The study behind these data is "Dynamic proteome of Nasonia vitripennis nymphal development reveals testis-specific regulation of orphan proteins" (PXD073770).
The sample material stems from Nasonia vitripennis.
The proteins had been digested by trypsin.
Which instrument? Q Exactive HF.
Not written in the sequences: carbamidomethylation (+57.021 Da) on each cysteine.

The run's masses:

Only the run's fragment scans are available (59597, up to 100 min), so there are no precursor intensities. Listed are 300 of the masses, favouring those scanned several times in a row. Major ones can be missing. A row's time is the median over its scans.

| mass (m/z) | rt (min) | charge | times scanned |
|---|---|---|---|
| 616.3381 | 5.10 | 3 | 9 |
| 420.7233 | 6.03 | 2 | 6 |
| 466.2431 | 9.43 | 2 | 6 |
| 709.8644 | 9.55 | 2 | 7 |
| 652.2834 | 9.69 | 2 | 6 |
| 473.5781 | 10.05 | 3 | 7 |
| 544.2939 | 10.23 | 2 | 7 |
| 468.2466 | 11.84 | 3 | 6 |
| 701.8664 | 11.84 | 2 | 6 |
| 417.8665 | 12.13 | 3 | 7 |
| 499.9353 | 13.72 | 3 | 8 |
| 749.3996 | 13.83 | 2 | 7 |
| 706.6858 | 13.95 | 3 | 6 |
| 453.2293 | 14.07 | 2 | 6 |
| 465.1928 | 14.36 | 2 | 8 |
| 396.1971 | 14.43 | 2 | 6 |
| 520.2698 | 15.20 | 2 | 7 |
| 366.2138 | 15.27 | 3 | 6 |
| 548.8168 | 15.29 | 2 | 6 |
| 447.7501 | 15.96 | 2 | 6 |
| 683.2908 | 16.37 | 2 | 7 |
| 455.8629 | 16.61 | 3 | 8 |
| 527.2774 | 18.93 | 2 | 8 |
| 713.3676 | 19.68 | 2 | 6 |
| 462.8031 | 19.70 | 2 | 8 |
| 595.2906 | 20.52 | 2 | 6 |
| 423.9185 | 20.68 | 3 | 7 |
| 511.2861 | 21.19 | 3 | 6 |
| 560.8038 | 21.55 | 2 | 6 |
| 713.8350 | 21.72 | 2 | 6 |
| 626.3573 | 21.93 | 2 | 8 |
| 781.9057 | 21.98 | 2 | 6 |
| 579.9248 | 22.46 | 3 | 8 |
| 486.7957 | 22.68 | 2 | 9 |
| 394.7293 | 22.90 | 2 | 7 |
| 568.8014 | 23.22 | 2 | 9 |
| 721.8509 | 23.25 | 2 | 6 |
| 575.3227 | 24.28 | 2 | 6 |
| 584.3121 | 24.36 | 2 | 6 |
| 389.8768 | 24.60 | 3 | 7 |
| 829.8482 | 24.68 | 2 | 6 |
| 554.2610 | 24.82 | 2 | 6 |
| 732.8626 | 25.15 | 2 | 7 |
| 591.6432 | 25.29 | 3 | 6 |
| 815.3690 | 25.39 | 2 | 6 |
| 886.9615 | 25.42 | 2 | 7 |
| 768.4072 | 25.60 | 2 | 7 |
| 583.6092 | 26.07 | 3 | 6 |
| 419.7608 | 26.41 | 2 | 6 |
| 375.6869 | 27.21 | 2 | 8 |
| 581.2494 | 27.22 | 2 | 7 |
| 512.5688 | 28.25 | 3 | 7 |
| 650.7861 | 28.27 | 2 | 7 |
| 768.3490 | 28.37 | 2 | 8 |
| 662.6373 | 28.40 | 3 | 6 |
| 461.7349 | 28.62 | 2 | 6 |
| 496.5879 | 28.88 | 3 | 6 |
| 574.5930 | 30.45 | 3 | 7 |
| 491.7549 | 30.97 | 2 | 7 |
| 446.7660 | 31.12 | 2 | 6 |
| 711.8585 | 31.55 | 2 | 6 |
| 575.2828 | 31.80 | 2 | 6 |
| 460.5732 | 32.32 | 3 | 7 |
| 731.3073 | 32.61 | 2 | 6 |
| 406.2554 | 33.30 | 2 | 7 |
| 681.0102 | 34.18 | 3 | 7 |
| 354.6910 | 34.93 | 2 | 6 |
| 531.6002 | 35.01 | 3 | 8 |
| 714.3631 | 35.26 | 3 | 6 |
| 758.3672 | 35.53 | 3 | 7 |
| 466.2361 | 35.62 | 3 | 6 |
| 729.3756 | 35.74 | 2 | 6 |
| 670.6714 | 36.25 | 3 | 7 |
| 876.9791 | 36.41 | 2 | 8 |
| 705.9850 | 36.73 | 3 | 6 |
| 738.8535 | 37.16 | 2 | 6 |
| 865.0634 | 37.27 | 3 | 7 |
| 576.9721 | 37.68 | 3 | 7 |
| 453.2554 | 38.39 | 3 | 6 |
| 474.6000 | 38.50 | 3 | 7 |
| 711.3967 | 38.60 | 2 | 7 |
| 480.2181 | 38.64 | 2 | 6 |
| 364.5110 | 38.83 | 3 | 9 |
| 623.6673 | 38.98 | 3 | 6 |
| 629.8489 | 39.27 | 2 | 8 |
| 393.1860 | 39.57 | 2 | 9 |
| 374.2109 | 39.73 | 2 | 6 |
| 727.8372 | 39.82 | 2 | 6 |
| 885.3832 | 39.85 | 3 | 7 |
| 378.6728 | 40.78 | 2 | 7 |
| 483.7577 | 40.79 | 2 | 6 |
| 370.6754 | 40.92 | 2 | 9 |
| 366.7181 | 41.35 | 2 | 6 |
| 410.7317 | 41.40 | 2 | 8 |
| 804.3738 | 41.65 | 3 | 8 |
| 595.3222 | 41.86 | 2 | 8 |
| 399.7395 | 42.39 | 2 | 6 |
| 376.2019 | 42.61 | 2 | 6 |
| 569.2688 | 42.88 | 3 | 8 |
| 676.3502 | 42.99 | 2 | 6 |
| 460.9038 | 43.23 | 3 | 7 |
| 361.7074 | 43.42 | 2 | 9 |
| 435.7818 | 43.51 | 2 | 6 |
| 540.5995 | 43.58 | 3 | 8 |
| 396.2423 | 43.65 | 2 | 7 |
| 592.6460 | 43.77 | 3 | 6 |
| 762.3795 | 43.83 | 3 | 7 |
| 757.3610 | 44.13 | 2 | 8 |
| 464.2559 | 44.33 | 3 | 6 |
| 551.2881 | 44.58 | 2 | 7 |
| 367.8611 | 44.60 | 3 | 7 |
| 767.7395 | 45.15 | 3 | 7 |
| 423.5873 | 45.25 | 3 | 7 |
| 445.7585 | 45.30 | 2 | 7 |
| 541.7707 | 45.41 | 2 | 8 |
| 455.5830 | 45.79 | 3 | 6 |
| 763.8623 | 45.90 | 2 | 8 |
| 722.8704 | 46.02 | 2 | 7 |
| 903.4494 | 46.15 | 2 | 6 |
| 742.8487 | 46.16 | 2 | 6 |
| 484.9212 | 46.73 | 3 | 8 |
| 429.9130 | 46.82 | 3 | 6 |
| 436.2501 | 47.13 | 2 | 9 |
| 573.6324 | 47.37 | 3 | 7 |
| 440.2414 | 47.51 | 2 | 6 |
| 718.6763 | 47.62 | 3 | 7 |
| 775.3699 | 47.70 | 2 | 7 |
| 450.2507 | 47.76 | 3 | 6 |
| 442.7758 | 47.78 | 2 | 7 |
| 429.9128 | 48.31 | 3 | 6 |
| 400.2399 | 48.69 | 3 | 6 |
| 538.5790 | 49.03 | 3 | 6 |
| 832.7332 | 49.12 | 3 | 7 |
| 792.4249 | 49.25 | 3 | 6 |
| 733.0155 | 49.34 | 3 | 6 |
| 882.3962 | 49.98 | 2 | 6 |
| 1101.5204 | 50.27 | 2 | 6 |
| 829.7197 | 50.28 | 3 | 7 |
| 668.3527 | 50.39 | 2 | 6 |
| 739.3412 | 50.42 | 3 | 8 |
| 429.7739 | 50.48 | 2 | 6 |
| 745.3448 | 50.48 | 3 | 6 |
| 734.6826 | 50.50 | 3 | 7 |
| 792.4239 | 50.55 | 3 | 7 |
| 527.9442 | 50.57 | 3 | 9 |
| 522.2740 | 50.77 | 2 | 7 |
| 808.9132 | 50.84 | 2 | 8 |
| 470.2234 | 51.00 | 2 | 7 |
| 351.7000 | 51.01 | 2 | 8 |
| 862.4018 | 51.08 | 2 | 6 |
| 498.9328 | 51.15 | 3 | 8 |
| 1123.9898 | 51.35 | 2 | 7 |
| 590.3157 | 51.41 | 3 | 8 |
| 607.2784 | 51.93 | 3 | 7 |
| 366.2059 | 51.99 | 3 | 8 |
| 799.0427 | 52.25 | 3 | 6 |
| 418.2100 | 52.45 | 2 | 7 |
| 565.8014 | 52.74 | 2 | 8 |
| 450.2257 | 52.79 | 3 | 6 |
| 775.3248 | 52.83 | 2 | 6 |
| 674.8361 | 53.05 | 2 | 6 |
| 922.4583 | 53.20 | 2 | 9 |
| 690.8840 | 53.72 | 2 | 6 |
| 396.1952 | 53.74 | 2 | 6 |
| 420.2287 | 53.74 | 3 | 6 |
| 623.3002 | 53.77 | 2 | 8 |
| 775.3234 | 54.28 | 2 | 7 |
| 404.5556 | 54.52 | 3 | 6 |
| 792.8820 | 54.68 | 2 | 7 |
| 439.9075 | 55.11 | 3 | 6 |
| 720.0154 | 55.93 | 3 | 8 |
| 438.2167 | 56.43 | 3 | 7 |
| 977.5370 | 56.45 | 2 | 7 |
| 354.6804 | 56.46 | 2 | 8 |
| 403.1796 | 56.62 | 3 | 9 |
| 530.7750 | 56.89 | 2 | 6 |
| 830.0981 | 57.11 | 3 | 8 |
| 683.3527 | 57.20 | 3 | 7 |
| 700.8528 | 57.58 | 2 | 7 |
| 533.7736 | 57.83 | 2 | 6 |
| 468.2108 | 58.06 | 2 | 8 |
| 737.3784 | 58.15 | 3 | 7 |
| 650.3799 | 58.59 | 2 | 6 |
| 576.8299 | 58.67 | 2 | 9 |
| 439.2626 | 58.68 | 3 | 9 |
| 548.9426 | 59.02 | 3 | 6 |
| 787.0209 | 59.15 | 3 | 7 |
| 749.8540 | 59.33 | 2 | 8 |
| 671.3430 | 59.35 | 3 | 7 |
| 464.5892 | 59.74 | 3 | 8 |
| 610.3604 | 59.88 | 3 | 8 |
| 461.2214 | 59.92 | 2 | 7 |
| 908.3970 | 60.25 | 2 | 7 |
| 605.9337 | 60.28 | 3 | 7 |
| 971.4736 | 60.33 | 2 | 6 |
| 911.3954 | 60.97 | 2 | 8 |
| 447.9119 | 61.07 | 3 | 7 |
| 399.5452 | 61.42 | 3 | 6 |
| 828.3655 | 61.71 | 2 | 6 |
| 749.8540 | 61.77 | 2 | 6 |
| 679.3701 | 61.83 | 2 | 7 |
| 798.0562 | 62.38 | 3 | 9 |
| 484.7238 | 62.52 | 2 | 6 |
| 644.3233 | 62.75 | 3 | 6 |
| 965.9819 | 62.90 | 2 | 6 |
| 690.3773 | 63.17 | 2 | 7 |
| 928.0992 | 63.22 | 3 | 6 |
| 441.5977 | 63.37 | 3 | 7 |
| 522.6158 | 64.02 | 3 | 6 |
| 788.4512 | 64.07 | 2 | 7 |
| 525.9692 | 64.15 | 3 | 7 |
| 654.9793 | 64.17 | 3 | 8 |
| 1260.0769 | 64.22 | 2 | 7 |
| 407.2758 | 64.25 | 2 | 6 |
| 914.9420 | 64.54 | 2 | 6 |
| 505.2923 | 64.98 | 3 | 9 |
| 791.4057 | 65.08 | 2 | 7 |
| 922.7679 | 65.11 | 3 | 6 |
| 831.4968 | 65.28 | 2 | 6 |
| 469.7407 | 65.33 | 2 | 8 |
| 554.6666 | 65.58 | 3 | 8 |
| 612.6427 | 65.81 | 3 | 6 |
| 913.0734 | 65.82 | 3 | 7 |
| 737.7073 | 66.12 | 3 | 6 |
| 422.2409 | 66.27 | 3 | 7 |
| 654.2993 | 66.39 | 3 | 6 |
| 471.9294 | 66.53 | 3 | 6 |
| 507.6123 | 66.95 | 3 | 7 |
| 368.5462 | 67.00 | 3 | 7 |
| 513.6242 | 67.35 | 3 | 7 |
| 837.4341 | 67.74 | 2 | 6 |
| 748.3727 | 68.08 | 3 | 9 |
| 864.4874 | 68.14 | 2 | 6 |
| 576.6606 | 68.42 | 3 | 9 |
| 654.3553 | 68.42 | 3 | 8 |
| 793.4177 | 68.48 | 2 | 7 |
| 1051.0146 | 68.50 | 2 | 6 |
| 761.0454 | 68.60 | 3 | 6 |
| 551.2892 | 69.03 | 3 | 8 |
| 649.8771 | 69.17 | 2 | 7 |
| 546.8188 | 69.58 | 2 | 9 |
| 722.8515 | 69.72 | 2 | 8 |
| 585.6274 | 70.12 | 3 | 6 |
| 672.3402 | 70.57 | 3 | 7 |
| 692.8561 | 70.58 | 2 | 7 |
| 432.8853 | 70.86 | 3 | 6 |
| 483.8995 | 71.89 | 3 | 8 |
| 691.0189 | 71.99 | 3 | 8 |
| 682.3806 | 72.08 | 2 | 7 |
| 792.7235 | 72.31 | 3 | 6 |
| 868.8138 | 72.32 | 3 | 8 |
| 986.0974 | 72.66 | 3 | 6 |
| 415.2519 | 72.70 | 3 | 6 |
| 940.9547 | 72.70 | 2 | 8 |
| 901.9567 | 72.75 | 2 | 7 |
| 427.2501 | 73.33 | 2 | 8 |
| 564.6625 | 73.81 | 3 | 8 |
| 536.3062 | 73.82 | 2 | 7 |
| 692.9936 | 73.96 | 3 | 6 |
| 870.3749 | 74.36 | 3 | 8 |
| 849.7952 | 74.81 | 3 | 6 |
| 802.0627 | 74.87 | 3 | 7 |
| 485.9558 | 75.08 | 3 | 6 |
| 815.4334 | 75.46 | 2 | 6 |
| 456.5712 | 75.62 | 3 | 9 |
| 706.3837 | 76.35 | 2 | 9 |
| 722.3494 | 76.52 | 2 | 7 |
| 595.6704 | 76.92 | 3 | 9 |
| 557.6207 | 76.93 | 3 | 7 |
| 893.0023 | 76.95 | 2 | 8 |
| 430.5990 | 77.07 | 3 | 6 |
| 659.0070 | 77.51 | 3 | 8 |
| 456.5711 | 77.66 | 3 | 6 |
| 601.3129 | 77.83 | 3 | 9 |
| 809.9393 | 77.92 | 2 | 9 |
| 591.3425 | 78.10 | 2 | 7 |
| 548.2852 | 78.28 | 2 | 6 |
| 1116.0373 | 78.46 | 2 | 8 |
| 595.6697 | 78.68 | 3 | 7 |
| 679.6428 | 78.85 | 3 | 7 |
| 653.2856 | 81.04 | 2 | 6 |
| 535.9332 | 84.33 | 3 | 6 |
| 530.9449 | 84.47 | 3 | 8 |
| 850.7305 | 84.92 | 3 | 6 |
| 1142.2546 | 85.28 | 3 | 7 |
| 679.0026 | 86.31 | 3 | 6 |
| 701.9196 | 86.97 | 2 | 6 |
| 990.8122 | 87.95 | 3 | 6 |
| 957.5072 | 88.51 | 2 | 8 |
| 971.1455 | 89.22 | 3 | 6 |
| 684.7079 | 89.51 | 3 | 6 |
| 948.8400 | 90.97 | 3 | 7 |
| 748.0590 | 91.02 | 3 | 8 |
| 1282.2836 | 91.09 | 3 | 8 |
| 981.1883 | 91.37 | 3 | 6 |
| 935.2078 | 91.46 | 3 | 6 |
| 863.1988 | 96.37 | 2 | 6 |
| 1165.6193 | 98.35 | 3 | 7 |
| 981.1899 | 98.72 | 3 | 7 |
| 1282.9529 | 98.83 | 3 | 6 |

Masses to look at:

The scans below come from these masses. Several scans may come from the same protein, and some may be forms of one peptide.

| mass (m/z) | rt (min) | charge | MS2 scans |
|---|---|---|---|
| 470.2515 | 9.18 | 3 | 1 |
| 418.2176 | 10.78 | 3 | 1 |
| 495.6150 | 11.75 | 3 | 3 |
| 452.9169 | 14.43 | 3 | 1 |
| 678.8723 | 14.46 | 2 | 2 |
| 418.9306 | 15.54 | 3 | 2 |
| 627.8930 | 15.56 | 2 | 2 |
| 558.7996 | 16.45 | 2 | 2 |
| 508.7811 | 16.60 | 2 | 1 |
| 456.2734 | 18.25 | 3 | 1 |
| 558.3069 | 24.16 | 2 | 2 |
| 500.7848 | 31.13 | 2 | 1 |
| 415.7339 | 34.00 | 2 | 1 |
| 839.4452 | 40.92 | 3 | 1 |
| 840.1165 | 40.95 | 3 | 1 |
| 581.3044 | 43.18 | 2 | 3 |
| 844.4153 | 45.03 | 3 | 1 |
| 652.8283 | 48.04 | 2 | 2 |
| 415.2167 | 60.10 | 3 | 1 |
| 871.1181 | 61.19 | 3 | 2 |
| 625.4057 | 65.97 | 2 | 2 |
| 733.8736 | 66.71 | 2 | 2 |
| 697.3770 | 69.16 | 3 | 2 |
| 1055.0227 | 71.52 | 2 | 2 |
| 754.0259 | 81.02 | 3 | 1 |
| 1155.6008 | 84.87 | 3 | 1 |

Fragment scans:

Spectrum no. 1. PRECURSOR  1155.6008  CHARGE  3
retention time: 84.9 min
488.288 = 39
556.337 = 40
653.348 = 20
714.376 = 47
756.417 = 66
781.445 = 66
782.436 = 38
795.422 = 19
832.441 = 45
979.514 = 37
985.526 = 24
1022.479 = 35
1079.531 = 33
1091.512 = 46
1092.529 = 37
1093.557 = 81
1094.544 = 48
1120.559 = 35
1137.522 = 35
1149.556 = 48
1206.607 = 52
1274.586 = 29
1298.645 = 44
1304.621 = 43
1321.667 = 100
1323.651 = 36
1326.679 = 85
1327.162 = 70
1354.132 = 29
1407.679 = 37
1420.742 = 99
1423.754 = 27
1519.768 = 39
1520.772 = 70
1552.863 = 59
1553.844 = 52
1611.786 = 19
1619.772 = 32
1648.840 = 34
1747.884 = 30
Rank 1: IIPFYKEQTQQFYEGAVVDINFSTAGDILR isolated at M+2
Estimated confidence: 55%
Ion assignments:
832.441,y8
979.514,y9
1093.557,y10
1321.667,y12
1420.742,y13
1079.531,y28 3+

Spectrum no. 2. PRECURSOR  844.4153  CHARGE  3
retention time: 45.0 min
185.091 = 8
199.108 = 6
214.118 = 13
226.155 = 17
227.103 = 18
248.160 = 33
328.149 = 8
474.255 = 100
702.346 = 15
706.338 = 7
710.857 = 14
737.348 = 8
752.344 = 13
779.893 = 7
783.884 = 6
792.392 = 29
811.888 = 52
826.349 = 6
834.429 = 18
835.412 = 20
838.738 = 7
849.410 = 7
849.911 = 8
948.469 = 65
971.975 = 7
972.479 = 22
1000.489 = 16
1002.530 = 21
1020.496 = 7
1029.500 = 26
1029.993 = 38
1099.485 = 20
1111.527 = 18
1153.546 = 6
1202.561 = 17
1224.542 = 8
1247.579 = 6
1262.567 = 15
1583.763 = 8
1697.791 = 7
Rank 1: KPETSYKPPTYQYPVYDPETK
Estimated confidence: 90%
Ion assignments:
248.160,y2
474.255,y4
752.344,y6
948.469,y8
1111.527,y9
1697.791,y14
849.410,y14 2+
1153.546,y19 2+
226.155,b2
706.338,b6
834.429,b7
710.857,b12 2+
1583.763,b13
792.392,b13 2+
971.975,b16 2+
1029.500,b17 2+
1029.993,y17-NH3 2+
702.346,b12-NH3 2+
783.884,b13-NH3 2+
1020.496,b17-H2O 2+
838.738,prec-NH3 3+
199.108,internal PT
227.103,internal PE
328.149,internal PET
849.911,y14 2+ 13C

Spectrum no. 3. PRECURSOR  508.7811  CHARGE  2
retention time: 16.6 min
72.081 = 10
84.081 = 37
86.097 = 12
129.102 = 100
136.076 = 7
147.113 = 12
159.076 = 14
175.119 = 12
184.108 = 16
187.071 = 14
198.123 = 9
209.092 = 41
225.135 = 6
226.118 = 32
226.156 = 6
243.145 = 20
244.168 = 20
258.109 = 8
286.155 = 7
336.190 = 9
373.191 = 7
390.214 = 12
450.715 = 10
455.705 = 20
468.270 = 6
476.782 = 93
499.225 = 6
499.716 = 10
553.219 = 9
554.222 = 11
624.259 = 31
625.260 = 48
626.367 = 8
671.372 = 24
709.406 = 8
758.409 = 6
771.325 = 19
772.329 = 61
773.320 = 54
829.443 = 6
Rank 1: RVELQM[Oxidation]PK
Estimated confidence: 90%
Ion assignments:
147.113,y1
244.168,y2
626.367,b5
129.102,y1-H2O
226.156,y2-H2O
373.191,y3-H2O
476.782,prec-CH4SO 2+
72.081,immonium V
84.081,immonium K-NH3
86.097,immonium L/I
Probable co-eluting peptide: NKFAMCSR/2 at m/z 507.24, with y1 175.119, b2 243.145, b3 390.214, y4 553.219, y5 624.259, y6 771.325

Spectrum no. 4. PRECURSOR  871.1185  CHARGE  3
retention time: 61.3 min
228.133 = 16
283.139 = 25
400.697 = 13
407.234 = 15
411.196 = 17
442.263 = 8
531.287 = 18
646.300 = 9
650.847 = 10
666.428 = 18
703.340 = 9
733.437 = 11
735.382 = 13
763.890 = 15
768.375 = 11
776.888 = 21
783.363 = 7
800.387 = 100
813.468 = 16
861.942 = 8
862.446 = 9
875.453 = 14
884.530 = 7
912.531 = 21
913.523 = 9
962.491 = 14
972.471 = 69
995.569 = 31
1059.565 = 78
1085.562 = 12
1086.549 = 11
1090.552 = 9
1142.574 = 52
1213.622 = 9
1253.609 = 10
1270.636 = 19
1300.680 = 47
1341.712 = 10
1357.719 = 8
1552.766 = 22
Rank 1: RPVSLIM[Oxidation]VM[Oxidation]PGQQGLTAPGDNLER
Estimated confidence: 99%
Ion assignments:
531.287,y4
703.340,y6
800.387,y7
400.697,y7 2+
972.471,y9
1085.562,y10
1142.574,y11
1270.636,y12
1552.766,y15
776.888,y15 2+
1086.549,y20 2+
666.428,b6
813.468,b7
407.234,b7 2+
912.531,b8
1059.565,b9
735.382,b13 2+
763.890,b14 2+
783.363,y7-NH3
1253.609,y12-NH3
768.375,y15-NH3 2+
995.569,b9-CH4SO
862.446,b16-NH3 2+
884.530,a8
228.133,internal NL
283.139,internal PGQ
411.196,internal PGQQ

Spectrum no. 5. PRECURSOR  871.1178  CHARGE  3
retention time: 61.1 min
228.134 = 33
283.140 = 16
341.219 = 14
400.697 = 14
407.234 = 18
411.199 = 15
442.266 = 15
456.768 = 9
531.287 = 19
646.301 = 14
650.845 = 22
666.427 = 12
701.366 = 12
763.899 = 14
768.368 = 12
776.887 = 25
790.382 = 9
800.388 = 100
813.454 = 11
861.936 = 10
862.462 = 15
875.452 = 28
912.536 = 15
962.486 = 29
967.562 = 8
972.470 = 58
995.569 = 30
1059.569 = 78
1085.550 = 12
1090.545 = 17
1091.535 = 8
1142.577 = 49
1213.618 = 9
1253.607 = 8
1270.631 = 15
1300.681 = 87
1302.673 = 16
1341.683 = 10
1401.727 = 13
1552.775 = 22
The same precursor as scan 4 and at about the same time. The peaks in common include that scan's y7, y7 2+, y9, y10, y11, y12, y15 and y15 2+.
Rank 1: RPVSLIM[Oxidation]VM[Oxidation]PGQQGLTAPGDNLER
Estimated confidence: 90%
Ion assignments:
531.287,y4
800.388,y7
400.697,y7 2+
972.470,y9
1085.550,y10
1142.577,y11
1270.631,y12
1552.775,y15
776.887,y15 2+
666.427,b6
813.454,b7
407.234,b7 2+
912.536,b8
456.768,b8 2+
1059.569,b9
1341.683,b12
763.899,b14 2+
1253.607,y12-NH3
768.368,y15-NH3 2+
995.569,b9-CH4SO
228.134,internal NL
283.140,internal PGQ
411.199,internal PGQQ

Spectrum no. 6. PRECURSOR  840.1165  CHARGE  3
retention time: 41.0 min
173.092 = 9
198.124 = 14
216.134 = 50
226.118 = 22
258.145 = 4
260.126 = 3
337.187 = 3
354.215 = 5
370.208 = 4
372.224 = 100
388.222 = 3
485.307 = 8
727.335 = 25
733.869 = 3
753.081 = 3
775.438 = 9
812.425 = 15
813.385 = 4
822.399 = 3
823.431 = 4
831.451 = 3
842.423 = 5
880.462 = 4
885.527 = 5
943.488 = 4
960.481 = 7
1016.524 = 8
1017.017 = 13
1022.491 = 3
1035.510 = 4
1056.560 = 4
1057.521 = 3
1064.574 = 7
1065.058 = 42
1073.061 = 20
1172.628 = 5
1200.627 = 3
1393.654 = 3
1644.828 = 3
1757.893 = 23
Rank 1: TASKPIEDTKETSDKWTLIPQK isolated at M+2
Estimated confidence: 90%
Ion assignments:
372.224,y3
485.307,y4
885.527,y7
1065.058,y18 2+
753.081,y19 3+
1172.628,y20 2+
173.092,b2
260.126,b3
388.222,b4
842.423,b8
943.488,b9
1200.627,b11
1016.524,b18 2+
1073.061,b19 2+
258.145,y2-NH3
354.215,y3-H2O
1056.560,y18-NH3 2+
370.208,b4-H2O
198.124,internal PQ-CO
216.134,internal SK
226.118,internal PQ
1017.017,b18 2+ 13C

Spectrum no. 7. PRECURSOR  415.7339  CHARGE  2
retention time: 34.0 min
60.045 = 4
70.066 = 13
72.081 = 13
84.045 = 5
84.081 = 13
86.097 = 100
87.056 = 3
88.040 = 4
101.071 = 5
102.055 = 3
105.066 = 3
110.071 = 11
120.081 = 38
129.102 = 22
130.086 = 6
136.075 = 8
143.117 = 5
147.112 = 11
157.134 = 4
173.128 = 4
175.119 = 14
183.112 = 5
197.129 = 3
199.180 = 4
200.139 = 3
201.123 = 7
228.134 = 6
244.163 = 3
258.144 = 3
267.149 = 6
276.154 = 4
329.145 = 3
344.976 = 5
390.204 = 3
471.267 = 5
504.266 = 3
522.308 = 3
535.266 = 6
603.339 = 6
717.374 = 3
Rank 1: INVDIEK
Estimated confidence: 99%
Ion assignments:
147.112,y1
276.154,y2
504.266,y4
603.339,y5
717.374,y6
228.134,b2
129.102,y1-H2O
130.086,y1-NH3
258.144,y2-H2O
200.139,a2
329.145,internal NVD
72.081,immonium V
84.045,immonium E-H2O
84.081,immonium K-NH3
86.097,immonium L/I
87.056,immonium N
88.040,immonium D
102.055,immonium E

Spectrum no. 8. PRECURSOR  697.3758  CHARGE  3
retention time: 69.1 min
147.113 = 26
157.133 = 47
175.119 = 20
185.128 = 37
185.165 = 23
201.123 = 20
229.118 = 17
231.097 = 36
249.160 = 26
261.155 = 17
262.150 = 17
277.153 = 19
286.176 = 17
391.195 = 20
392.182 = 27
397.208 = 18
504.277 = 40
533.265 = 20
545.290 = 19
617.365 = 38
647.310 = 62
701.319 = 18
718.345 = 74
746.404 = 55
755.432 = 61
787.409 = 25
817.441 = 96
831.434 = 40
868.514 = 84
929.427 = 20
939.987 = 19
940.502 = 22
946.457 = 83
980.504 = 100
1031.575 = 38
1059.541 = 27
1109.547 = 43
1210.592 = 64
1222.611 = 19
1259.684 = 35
Rank 1: SKVETPIIYLDLANSNANK
Estimated confidence: 99%
Ion assignments:
147.113,y1
261.155,y2
533.265,y5
647.310,y6
718.345,y7
831.434,y8
946.457,y9
1059.541,y10
1222.611,y11
545.290,b5
755.432,b7
868.514,b8
1031.575,b9
1259.684,b11
701.319,y7-NH3
929.427,y9-NH3
201.123,internal VE-CO
229.118,internal VE
231.097,internal ET
249.160,internal IY-CO
277.153,internal IY
392.182,internal YLD
Probable co-eluting peptide: ALTEYAEIIESR/2 at m/z 697.86, with y1 175.119, b2 185.128, y2 262.150, b3 286.176, y3 391.195, y4 504.277, y5 617.365, y6 746.404, y7 817.441, y8 980.504, y9 1109.547, y10 1210.592

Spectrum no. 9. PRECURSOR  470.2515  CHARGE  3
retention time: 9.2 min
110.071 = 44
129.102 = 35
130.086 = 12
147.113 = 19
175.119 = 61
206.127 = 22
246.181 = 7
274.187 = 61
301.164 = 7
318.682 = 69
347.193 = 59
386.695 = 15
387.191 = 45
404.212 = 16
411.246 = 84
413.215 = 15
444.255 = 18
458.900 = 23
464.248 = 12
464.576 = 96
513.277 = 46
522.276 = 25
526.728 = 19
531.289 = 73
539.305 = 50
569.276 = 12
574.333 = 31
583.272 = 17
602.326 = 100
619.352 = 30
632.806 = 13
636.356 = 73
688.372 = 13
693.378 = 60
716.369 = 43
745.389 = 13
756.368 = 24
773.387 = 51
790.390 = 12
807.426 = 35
Rank 1: RISSSANGPQHVR
Estimated confidence: 99%
Ion assignments:
175.119,y1
274.187,y2
411.246,y3
206.127,y3 2+
539.305,y4
636.356,y5
318.682,y5 2+
693.378,y6
347.193,y6 2+
807.426,y7
404.212,y7 2+
444.255,b4
531.289,b5
602.326,b6
716.369,b7
773.387,b8
522.276,y4-NH3
790.390,y7-NH3
513.277,b5-H2O
756.368,b8-NH3
574.333,a6
688.372,a7
745.389,a8
464.248,prec-H2O 3+
464.576,prec-NH3 3+
110.071,immonium H

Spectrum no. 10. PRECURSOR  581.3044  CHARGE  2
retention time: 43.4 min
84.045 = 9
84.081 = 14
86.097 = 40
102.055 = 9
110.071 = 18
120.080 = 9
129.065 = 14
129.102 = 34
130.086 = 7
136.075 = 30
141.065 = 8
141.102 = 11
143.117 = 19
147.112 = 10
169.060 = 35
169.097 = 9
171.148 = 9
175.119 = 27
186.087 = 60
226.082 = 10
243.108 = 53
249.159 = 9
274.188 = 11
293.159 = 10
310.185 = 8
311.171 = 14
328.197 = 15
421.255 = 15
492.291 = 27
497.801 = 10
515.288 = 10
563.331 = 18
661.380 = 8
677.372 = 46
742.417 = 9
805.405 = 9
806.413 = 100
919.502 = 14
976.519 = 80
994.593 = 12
Rank 1: GQGIENAAFVR
Estimated confidence: 99%
Ion assignments:
175.119,y1
274.188,y2
421.255,y3
492.291,y4
563.331,y5
677.372,y6
806.413,y7
919.502,y8
976.519,y9
186.087,b2
243.108,b3
169.060,b2-NH3
226.082,b3-NH3
84.045,immonium E-H2O
86.097,immonium L/I
102.055,immonium E
120.080,immonium F

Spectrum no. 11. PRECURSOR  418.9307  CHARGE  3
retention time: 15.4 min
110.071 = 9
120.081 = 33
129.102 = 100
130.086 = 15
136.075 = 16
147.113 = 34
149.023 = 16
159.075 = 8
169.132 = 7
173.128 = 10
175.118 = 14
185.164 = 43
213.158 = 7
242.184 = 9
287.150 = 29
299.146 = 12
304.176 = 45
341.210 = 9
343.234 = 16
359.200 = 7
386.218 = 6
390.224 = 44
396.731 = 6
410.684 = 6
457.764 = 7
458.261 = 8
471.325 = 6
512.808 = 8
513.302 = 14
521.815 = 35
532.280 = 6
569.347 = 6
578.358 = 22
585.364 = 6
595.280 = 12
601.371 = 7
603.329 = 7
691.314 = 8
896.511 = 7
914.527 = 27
Rank 1: VLKSELNKPVK
Estimated confidence: 99%
Ion assignments:
147.113,y1
343.234,y3
471.325,y4
585.364,y5
914.527,y8
457.764,y8 2+
521.815,y9 2+
578.358,y10 2+
213.158,b2
129.102,y1-H2O
130.086,y1-NH3
896.511,y8-H2O
512.808,y9-H2O 2+
513.302,y9-NH3 2+
569.347,y10-H2O 2+
185.164,a2
458.261,internal LKSE

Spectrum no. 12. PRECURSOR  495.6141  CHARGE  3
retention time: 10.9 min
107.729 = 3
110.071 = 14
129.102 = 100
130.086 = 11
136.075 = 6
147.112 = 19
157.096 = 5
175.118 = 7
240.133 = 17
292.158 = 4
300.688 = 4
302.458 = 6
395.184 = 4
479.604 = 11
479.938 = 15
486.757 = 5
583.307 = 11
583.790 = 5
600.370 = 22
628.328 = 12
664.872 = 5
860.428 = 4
Rank 1: GVEKVDEKPEVKK
Estimated confidence: 90%
Ion assignments:
147.112,y1
600.370,y5
300.688,y5 2+
664.872,y11 2+
157.096,b2
628.328,b6
130.086,y1-NH3
129.102,a2

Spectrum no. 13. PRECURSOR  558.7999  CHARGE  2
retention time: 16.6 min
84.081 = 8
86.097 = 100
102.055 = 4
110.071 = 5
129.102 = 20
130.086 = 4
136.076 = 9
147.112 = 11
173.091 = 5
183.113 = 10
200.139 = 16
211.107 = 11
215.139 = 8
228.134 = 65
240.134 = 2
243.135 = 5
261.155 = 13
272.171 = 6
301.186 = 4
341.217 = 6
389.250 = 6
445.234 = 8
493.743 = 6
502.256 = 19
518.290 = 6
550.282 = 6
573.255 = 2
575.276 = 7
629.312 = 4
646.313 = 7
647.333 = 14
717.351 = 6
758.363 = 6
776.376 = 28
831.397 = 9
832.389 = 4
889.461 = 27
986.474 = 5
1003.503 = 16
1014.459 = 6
Rank 1: INLEEEKNK
Estimated confidence: 99%
Ion assignments:
147.112,y1
261.155,y2
389.250,y3
518.290,y4
647.333,y5
776.376,y6
889.461,y7
445.234,y7 2+
1003.503,y8
502.256,y8 2+
228.134,b2
341.217,b3
129.102,y1-H2O
130.086,y1-NH3
758.363,y6-H2O
986.474,y8-NH3
493.743,y8-NH3 2+
211.107,b2-NH3
200.139,a2
550.282,prec-NH3 2+
215.139,internal LE-CO
243.135,internal LE
84.081,immonium K-NH3
86.097,immonium L/I
102.055,immonium E

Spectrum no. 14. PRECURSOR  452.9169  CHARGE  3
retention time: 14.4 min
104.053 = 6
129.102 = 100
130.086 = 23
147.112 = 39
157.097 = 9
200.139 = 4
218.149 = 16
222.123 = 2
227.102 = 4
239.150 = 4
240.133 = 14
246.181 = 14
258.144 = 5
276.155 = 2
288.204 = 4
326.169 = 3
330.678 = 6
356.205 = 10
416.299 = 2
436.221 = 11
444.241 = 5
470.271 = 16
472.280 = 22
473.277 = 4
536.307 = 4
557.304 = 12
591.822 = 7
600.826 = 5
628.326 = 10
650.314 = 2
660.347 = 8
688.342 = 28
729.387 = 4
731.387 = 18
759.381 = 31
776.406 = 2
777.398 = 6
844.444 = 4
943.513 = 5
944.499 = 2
Against scan 12, the neutral mass is about 128.09 Da lighter. Shared peaks include that scan's b2, b6 and y1. Shifted by that mass, divided by the ion's charge: that scan's y5 to 472.280 (y4 here), y11 2+ to 600.826 (y10 2+ here).
Rank 1: GVEKVDEKPEVK
Estimated confidence: 99%
Ion assignments:
147.112,y1
246.181,y2
472.280,y4
844.444,y7
943.513,y8
536.307,y9 2+
600.826,y10 2+
157.097,b2
628.326,b6
130.086,y1-NH3
356.205,y6-H2O 2+
591.822,y10-H2O 2+
129.102,a2
258.144,a3
227.102,internal PE
326.169,internal PEV

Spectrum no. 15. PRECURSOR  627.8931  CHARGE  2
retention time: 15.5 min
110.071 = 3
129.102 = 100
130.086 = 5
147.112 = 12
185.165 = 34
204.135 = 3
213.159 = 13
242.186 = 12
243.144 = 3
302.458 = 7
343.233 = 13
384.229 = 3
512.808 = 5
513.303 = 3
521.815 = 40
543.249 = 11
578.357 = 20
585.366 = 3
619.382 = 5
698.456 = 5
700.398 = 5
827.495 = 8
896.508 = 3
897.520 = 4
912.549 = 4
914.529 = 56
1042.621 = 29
Same neutral mass as scan 11, at another charge and at about the same time. The peaks in common include that scan's b2, y1, y3, y5, y8, y9 2+ and y10 2+.
Rank 1: VLKSELNKPVK
Estimated confidence: 99%
Ion assignments:
147.112,y1
343.233,y3
585.366,y5
698.456,y6
827.495,y7
914.529,y8
1042.621,y9
521.815,y9 2+
578.357,y10 2+
213.159,b2
912.549,b8
129.102,y1-H2O
130.086,y1-NH3
512.808,y9-H2O 2+
513.303,y9-NH3 2+
185.165,a2
619.382,prec-NH3 2+
242.186,internal LK
243.144,internal NK

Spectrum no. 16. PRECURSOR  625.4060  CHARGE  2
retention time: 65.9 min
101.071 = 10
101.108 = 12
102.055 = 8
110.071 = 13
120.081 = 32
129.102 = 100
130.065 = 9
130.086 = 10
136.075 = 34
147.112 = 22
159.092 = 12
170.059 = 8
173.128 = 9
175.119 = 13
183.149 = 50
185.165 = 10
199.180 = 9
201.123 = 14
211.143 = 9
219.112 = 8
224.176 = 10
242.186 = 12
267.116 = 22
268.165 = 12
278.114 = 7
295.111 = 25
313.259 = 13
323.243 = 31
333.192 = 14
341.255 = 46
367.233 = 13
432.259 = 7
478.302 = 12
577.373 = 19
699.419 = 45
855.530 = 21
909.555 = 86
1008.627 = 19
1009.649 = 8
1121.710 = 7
Rank 1: KLVPIPAVVWK
Estimated confidence: 99%
Ion assignments:
147.112,y1
333.192,y2
432.259,y3
699.419,y6
909.555,y8
1008.627,y9
1121.710,y10
242.186,b2
341.255,b3
129.102,y1-H2O
130.086,y1-NH3
224.176,b2-H2O
323.243,b3-H2O
101.108,a1
313.259,a3
183.149,internal PI-CO
211.143,internal PI
268.165,internal PAV
367.233,internal PAVV
478.302,internal PIPAV
577.373,internal PIPAVV
159.092,immonium W

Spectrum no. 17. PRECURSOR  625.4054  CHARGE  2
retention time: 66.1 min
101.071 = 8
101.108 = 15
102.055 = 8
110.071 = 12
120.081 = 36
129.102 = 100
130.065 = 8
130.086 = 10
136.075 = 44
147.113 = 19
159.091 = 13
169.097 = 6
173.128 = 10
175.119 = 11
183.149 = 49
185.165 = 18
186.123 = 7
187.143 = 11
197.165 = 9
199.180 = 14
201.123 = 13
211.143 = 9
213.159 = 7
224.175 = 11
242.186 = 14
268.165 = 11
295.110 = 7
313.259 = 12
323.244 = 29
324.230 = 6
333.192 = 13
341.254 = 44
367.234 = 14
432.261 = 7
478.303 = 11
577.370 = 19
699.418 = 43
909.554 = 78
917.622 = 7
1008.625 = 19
The same precursor as scan 16 and at about the same time. Recurring here: that scan's b2, b3, y1, y2, y3, y6, y8 and y9.
Rank 1: KLVPIPAVVWK
Estimated confidence: 99%
Ion assignments:
147.113,y1
333.192,y2
432.261,y3
699.418,y6
909.554,y8
1008.625,y9
242.186,b2
341.254,b3
917.622,b9
129.102,y1-H2O
130.086,y1-NH3
224.175,b2-H2O
323.244,b3-H2O
324.230,b3-NH3
101.108,a1
313.259,a3
169.097,internal PA
183.149,internal PI-CO
185.165,internal LV-CO
211.143,internal PI
213.159,internal LV
268.165,internal PAV
367.234,internal PAVV
478.303,internal PIPAV
577.370,internal PIPAVV
159.091,immonium W

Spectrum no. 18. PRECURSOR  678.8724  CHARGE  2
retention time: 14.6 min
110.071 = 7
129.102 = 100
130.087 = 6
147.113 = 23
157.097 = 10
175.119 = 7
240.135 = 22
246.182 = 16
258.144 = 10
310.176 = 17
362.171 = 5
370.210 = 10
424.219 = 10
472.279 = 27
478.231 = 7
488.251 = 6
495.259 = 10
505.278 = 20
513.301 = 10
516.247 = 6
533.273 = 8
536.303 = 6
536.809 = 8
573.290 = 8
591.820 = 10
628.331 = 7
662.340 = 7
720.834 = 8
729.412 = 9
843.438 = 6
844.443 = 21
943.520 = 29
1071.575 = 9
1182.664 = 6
The same neutral mass as scan 14, in a different charge state and at about the same time. The peaks in common include scan 14's b2, b6, y1, y2, y4, y7, y8 and y9 2+.
Rank 1: GVEKVDEKPEVK
Estimated confidence: 99%
Ion assignments:
147.113,y1
246.182,y2
472.279,y4
729.412,y6
844.443,y7
943.520,y8
536.303,y9 2+
157.097,b2
513.301,b5
628.331,b6
130.087,y1-NH3
591.820,y10-H2O 2+
129.102,a2
258.144,a3
536.809,y9 2+ 13C

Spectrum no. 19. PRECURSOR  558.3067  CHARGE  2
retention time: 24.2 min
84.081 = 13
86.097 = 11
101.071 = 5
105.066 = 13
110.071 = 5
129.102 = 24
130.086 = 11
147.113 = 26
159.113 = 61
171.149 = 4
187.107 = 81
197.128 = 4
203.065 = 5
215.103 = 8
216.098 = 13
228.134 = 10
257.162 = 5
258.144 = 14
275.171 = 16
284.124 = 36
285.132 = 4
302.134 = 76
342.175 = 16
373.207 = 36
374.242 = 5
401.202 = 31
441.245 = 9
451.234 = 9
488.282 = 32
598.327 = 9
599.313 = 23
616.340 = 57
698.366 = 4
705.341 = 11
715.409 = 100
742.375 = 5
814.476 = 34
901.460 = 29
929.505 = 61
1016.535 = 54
Rank 1: VSDVVQNVQK
Estimated confidence: 99%
Ion assignments:
147.113,y1
275.171,y2
374.242,y3
488.282,y4
616.340,y5
715.409,y6
814.476,y7
929.505,y8
1016.535,y9
187.107,b2
302.134,b3
401.202,b4
742.375,b7
129.102,y1-H2O
130.086,y1-NH3
257.162,y2-H2O
258.144,y2-NH3
599.313,y5-NH3
284.124,b3-H2O
159.113,a2
373.207,a4
203.065,internal SD
215.103,internal DV
228.134,internal VQ
342.175,internal VQN
441.245,internal VVQN
84.081,immonium K-NH3
101.071,immonium Q

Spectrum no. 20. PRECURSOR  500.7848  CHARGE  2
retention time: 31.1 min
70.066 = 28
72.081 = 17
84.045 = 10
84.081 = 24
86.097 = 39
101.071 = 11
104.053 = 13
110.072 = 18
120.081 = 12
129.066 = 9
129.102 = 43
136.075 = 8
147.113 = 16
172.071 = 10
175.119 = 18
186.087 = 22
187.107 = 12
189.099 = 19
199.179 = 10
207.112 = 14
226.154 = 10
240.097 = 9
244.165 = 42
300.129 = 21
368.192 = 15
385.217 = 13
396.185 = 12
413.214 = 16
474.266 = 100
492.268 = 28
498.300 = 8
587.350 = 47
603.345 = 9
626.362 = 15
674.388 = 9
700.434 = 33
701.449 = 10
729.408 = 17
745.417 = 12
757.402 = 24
Relative to scan 3, the neutral mass is about 15.99 Da lighter. Shared peaks include scan 3's b5, y1 and y2.
Rank 1: RVELQMPK
Estimated confidence: 99%
Ion assignments:
147.113,y1
244.165,y2
385.217,b3
498.300,b4
626.362,b5
757.402,b6
129.102,y1-H2O
226.154,y2-H2O
368.192,b3-NH3
729.408,a6
492.268,prec-NH3 2+
70.066,immonium P
72.081,immonium V
84.045,immonium E-H2O
84.081,immonium K-NH3
86.097,immonium L/I
101.071,immonium Q
104.053,immonium M
Probable co-eluting peptide: GGGQIIPTTR/2 at m/z 500.28, with b3 172.071, y1 175.119, b4 300.129, b5 413.214, y4 474.266, y5 587.350, y6 700.434

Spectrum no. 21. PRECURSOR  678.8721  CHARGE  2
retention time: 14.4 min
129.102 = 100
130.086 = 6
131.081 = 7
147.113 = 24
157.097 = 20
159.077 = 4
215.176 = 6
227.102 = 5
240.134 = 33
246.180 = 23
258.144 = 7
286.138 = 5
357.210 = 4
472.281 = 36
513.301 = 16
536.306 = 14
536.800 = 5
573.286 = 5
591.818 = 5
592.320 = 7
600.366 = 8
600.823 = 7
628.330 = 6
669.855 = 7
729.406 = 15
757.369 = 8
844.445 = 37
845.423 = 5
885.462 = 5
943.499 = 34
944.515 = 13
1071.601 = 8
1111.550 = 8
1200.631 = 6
Same precursor as scan 18 and at about the same time. Shared peaks include that scan's b6, y1, y2, y4, y6, y7, y8 and y9 2+.
Rank 1: GVEKVDEKPEVK
Estimated confidence: 99%
Ion assignments:
147.113,y1
246.180,y2
472.281,y4
600.366,y5
729.406,y6
844.445,y7
943.499,y8
1071.601,y9
536.306,y9 2+
1200.631,y10
600.823,y10 2+
157.097,b2
286.138,b3
513.301,b5
628.330,b6
757.369,b7
885.462,b8
1111.550,b10
130.086,y1-NH3
357.210,y3-H2O
591.818,y10-H2O 2+
592.320,y10-NH3 2+
129.102,a2
258.144,a3
669.855,prec-H2O 2+
227.102,internal PE

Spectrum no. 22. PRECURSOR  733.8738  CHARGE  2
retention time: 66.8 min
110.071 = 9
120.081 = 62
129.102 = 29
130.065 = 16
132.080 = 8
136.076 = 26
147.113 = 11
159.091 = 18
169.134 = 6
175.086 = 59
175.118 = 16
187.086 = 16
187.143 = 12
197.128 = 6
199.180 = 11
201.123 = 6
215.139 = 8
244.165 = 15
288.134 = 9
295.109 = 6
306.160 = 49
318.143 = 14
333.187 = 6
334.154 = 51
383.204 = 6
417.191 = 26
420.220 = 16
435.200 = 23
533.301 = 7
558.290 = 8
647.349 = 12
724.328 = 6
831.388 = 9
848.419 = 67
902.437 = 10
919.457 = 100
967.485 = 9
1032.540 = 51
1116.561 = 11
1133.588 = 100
Rank 1: FWTLANSNLSSAR
Estimated confidence: 99%
Ion assignments:
175.118,y1
333.187,y3
420.220,y4
533.301,y5
647.349,y6
848.419,y8
919.457,y9
1032.540,y10
1133.588,y11
334.154,b2
435.200,b3
831.388,y8-NH3
902.437,y9-NH3
558.290,y11-H2O 2+
417.191,b3-H2O
306.160,a2
187.143,internal TL-CO
197.128,internal TL-H2O
201.123,internal LS
215.139,internal TL
288.134,internal WT
120.081,immonium F
159.091,immonium W

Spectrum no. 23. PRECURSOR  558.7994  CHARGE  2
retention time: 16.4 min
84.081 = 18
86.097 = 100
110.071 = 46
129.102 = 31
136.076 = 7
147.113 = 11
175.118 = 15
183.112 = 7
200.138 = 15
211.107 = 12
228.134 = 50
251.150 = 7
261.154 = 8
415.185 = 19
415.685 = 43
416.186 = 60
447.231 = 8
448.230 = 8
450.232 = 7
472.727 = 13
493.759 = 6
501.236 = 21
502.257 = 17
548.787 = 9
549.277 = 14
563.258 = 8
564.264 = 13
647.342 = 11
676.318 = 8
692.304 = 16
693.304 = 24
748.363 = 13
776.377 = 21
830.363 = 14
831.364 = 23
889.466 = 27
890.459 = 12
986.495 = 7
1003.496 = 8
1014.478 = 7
Same precursor as scan 13 and at about the same time. Shared peaks include that scan's b2, y1, y2, y5, y6, y7, y8 and y8 2+.
Rank 1: INLEEEKNK
Estimated confidence: 99%
Ion assignments:
147.113,y1
261.154,y2
647.342,y5
776.377,y6
889.466,y7
1003.496,y8
502.257,y8 2+
228.134,b2
129.102,y1-H2O
986.495,y8-NH3
211.107,b2-NH3
200.138,a2
84.081,immonium K-NH3
86.097,immonium L/I

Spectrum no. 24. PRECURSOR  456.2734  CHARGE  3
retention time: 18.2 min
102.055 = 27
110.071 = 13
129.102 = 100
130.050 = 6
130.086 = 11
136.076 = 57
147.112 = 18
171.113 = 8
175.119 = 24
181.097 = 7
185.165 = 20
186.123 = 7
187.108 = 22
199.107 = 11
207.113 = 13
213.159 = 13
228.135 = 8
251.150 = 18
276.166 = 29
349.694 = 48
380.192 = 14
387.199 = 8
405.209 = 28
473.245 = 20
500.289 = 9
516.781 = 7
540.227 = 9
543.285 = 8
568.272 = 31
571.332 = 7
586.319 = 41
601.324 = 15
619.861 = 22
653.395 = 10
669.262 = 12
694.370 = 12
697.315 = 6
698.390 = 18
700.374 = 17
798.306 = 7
Rank 1: KPTLNVKPVQDK
Estimated confidence: 90%
Ion assignments:
147.112,y1
586.319,y5
571.332,y10 2+
619.861,y11 2+
653.395,b6
129.102,y1-H2O
130.086,y1-NH3
Probable co-eluting peptide: IHECEEYETR/3 at m/z 455.86, with y1 175.119, b2 251.150, y2 276.166, b3 380.192, y3 405.209, b4 540.227, y4 568.272, b5 669.262, y5 697.315, b6 798.306

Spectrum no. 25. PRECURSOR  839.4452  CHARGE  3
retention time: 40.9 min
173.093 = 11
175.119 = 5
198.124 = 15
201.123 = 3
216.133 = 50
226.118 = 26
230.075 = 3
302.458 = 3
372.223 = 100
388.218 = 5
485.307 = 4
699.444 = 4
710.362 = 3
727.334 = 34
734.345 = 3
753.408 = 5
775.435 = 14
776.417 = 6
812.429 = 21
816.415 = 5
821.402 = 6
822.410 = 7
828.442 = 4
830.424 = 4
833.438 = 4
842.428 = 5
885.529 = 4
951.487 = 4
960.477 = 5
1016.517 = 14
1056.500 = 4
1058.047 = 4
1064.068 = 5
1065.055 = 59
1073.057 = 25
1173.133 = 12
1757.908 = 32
Rank 1: TASKPIEDTKETSDKWTLIPQK
Estimated confidence: 90%
Ion assignments:
372.223,y3
485.307,y4
699.444,y6
885.529,y7
1065.055,y18 2+
173.093,b2
388.218,b4
842.428,b8
816.415,b15 2+
1016.517,b18 2+
1073.057,b19 2+
951.487,y16-NH3 2+
710.362,b7-NH3
1064.068,b19-H2O 2+
833.438,prec-H2O 3+
198.124,internal PQ-CO
216.133,internal SK
226.118,internal PQ

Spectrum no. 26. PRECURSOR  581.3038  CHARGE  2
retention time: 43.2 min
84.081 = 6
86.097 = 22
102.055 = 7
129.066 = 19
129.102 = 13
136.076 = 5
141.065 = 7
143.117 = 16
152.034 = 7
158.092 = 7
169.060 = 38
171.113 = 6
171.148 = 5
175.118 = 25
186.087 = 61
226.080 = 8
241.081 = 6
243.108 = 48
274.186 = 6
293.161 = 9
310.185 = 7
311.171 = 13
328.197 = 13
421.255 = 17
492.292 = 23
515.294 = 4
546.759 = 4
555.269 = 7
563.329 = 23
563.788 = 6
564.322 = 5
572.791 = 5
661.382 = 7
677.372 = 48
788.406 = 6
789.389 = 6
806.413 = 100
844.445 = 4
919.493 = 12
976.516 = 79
The same precursor as scan 10 and at about the same time. The peaks in common include that scan's y2, y3, y4, y5, y6, y7, y8 and y9.
Rank 1: GQGIENAAFVR
Estimated confidence: 99%
Ion assignments:
175.118,y1
274.186,y2
421.255,y3
492.292,y4
563.329,y5
677.372,y6
806.413,y7
919.493,y8
976.516,y9
186.087,b2
243.108,b3
788.406,y7-H2O
789.389,y7-NH3
169.060,b2-NH3
226.080,b3-NH3
158.092,a2
572.791,prec-NH3 2+
143.117,internal GI-CO
171.113,internal GI
86.097,immonium L/I
102.055,immonium E

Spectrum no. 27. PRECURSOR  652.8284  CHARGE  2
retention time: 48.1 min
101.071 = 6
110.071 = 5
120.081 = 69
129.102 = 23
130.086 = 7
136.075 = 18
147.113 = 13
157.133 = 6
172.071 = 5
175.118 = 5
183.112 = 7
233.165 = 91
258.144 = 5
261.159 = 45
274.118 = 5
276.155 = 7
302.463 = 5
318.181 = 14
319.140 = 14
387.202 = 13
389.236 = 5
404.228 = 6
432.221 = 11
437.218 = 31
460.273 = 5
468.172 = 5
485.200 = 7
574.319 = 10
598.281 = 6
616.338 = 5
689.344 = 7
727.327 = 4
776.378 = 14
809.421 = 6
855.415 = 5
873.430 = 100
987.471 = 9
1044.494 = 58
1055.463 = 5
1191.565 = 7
Rank 1: LFGNPSDNALEK
Estimated confidence: 99%
Ion assignments:
147.113,y1
276.155,y2
389.236,y3
460.273,y4
574.319,y5
689.344,y6
776.378,y7
873.430,y8
437.218,y8 2+
987.471,y9
1044.494,y10
1191.565,y11
261.159,b2
318.181,b3
432.221,b4
129.102,y1-H2O
130.086,y1-NH3
258.144,y2-H2O
855.415,y8-H2O
233.165,a2
404.228,a4
172.071,internal GN
319.140,internal FGN
485.200,internal PSDNA
598.281,internal PSDNAL
120.081,immonium F

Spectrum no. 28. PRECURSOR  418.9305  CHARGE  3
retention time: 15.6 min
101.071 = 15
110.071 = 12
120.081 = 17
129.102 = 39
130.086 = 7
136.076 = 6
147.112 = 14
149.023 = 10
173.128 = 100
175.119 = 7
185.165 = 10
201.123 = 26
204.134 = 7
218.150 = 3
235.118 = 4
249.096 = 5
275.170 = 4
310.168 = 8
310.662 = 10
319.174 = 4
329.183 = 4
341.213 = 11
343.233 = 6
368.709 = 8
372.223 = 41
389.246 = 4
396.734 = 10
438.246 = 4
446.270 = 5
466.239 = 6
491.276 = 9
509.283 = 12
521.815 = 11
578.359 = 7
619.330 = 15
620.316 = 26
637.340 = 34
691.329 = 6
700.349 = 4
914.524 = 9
Same precursor as scan 11 and at about the same time. Recurring here: that scan's y1, y3, y8, y9 2+ and y10 2+.
Rank 1: VLKSELNKPVK
Estimated confidence: 90%
Ion assignments:
147.112,y1
343.233,y3
914.524,y8
521.815,y9 2+
578.359,y10 2+
129.102,y1-H2O
130.086,y1-NH3
185.165,a2

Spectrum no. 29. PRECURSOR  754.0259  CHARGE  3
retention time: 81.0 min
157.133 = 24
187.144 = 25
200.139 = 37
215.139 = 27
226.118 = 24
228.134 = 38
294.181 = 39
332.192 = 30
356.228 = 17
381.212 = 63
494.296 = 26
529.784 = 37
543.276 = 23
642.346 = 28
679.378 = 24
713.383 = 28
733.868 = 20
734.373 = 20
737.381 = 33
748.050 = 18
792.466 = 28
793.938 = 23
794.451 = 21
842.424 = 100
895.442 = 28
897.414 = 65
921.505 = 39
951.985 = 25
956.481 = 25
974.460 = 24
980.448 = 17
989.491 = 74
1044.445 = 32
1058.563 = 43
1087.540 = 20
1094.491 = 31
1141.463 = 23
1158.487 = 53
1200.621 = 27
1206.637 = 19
Rank 1: ALDKDVAEFLNM[Oxidation]CNELSFK
Estimated confidence: 99%
Ion assignments:
294.181,y2
381.212,y3
494.296,y4
737.381,y6
897.414,y7
1044.445,y8
1158.487,y9
543.276,b5
642.346,b6
713.383,b7
842.424,b8
989.491,b9
980.448,y8-CH4SO
1094.491,y9-CH4SO
1141.463,y9-NH3
157.133,a2
200.139,internal LN-CO
228.134,internal LN

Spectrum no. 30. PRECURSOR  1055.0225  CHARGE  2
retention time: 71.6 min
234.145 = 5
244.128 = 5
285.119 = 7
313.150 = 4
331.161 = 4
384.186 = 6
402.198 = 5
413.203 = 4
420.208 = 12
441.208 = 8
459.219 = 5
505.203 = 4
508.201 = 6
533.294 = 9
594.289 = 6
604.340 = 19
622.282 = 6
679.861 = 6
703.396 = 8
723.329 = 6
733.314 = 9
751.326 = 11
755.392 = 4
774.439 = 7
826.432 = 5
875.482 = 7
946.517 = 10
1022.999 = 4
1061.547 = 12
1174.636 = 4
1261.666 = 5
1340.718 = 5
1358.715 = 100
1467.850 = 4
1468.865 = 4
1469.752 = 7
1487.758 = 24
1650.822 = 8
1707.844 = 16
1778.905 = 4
Rank 1: SGVSAGYEPSLDATAVALGESK
Estimated confidence: 99%
Ion assignments:
234.145,y2
420.208,y4
533.294,y5
703.396,y7
774.439,y8
875.482,y9
946.517,y10
1061.547,y11
1174.636,y12
1261.666,y13
1358.715,y14
679.861,y14 2+
1487.758,y15
1650.822,y16
1707.844,y17
244.128,b3
331.161,b4
402.198,b5
459.219,b6
622.282,b7
751.326,b8
1340.718,y14-H2O
1469.752,y15-H2O
313.150,b4-H2O
384.186,b5-H2O
441.208,b6-H2O
733.314,b8-H2O
594.289,a7
723.329,a8
413.203,internal PSLD

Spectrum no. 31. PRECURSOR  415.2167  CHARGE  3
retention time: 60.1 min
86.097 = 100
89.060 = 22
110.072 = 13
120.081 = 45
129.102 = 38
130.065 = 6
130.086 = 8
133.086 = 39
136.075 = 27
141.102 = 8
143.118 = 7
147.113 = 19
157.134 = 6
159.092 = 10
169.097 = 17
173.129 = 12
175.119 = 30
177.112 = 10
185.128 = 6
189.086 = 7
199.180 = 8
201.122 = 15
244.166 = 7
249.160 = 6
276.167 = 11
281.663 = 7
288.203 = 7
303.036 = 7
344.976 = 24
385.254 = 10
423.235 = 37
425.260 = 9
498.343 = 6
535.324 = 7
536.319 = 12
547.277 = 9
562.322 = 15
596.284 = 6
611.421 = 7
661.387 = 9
Rank 1: KMGFDQLFTR isolated at M+1
Estimated confidence: 85%
Ion assignments:
175.119,y1
276.167,y2
423.235,y3
536.319,y4
86.097,immonium L/I
120.081,immonium F

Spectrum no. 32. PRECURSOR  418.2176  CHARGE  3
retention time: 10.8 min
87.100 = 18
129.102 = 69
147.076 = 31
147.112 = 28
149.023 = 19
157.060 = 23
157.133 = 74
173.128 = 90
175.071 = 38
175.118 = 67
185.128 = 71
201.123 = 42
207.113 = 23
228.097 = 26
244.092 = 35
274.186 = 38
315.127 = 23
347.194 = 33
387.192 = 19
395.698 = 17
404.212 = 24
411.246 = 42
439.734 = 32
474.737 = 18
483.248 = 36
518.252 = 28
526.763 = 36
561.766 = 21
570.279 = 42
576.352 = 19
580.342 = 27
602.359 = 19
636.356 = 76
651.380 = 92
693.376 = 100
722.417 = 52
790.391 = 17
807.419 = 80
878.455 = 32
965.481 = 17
Against scan 9, the neutral mass is about 156.10 Da lighter. Recurring here: scan 9's y1, y2, y3, y5, y6, y6 2+, y7 and y7 2+.
Rank 1: ISSSANGPQHVR
Estimated confidence: 99%
Ion assignments:
175.118,y1
274.186,y2
411.246,y3
636.356,y5
693.376,y6
347.194,y6 2+
807.419,y7
404.212,y7 2+
878.455,y8
439.734,y8 2+
965.481,y9
483.248,y9 2+
526.763,y10 2+
570.279,y11 2+
201.123,b2
790.391,y7-NH3
395.698,y7-NH3 2+
474.737,y9-NH3 2+
518.252,y10-NH3 2+
561.766,y11-NH3 2+
173.128,a2
147.076,internal SS-CO
157.060,internal SS-H2O
175.071,internal SS

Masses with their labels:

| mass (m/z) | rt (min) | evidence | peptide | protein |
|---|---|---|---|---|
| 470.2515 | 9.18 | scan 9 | RISSSANGPQHVR | Serpin domain-containing protein (A0A7M7QHV4) |
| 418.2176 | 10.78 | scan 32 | ISSSANGPQHVR | Serpin domain-containing protein (A0A7M7QHV4) |
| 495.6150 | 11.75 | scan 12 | GVEKVDEKPEVKK | Serpin domain-containing protein (A0A7M7QHV4) |
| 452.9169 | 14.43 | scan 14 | GVEKVDEKPEVK | Serpin domain-containing protein (A0A7M7QHV4) |
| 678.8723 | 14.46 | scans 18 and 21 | GVEKVDEKPEVK | Serpin domain-containing protein (A0A7M7QHV4) |
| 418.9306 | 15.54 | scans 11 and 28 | VLKSELNKPVK | Serpin domain-containing protein (A0A7M7QHV4) |
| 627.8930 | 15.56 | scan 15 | VLKSELNKPVK | Serpin domain-containing protein (A0A7M7QHV4) |
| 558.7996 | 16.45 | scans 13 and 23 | INLEEEKNK | Serpin domain-containing protein (A0A7M7QHV4) |
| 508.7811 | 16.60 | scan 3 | RVELQM[Oxidation]PK | Serpin domain-containing protein (A0A7M7QHV4) |
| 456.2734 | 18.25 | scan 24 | KPTLNVKPVQDK | Serpin domain-containing protein (A0A7M7QHV4) |
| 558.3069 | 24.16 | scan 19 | VSDVVQNVQK | Serpin domain-containing protein (A0A7M7QHV4) |
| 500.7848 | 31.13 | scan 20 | RVELQMPK | Serpin domain-containing protein (A0A7M7QHV4) |
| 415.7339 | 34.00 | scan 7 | INVDIEK | Serpin domain-containing protein (A0A7M7QHV4) |
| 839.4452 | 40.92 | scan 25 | TASKPIEDTKETSDKWTLIPQK | Serpin domain-containing protein (A0A7M7QHV4) |
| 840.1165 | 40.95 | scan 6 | TASKPIEDTKETSDKWTLIPQK isolated at M+2 | Serpin domain-containing protein (A0A7M7QHV4) |
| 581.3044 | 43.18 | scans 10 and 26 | GQGIENAAFVR | Serpin domain-containing protein (A0A7M7QHV4) |
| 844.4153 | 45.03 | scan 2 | KPETSYKPPTYQYPVYDPETK | Serpin domain-containing protein (A0A7M7QHV4) |
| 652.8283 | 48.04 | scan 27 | LFGNPSDNALEK | Serpin domain-containing protein (A0A7M7QHV4) |
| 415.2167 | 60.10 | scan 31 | KMGFDQLFTR isolated at M+1 | Serpin domain-containing protein (A0A7M7QHV4) |
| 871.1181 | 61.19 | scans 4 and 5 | RPVSLIM[Oxidation]VM[Oxidation]PGQQGLTAPGDNLER | Serpin domain-containing protein (A0A7M7QHV4) |
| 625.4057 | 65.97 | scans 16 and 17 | KLVPIPAVVWK | Serpin domain-containing protein (A0A7M7QHV4) |
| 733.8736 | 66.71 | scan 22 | FWTLANSNLSSAR | Serpin domain-containing protein (A0A7M7QHV4) |
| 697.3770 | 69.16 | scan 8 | SKVETPIIYLDLANSNANK | Serpin domain-containing protein (A0A7M7QHV4) |
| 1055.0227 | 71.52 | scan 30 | SGVSAGYEPSLDATAVALGESK | Serpin domain-containing protein (A0A7M7QHV4) |
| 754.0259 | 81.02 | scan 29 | ALDKDVAEFLNM[Oxidation]CNELSFK | Serpin domain-containing protein (A0A7M7QHV4) |
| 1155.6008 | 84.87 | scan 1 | IIPFYKEQTQQFYEGAVVDINFSTAGDILR isolated at M+2 (uncertain) | Serpin domain-containing protein (A0A7M7QHV4), if the peptide is right |

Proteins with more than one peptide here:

- Scans 2, 3, 4, 5, 6, 7, 8, 9, 10, 11, 12, 13, 14, 15, 16, 17, 18, 19, 20, 21, 22, 23, 24, 25, 26, 27, 28, 29, 30, 31 and 32: 21 peptides of Serpin domain-containing protein (A0A7M7QHV4). These scans cover residues 55-67, 140-160, 459-479, 1105-1111, 1336-1354, 1449-1460, 1713-1721, 1777-1811, 1846-1877, 1935-1945, 2054-2110, 2115-2126, 2135-2142 and 2157-2166 of its 2337 residues. Scan 1 may belong here too.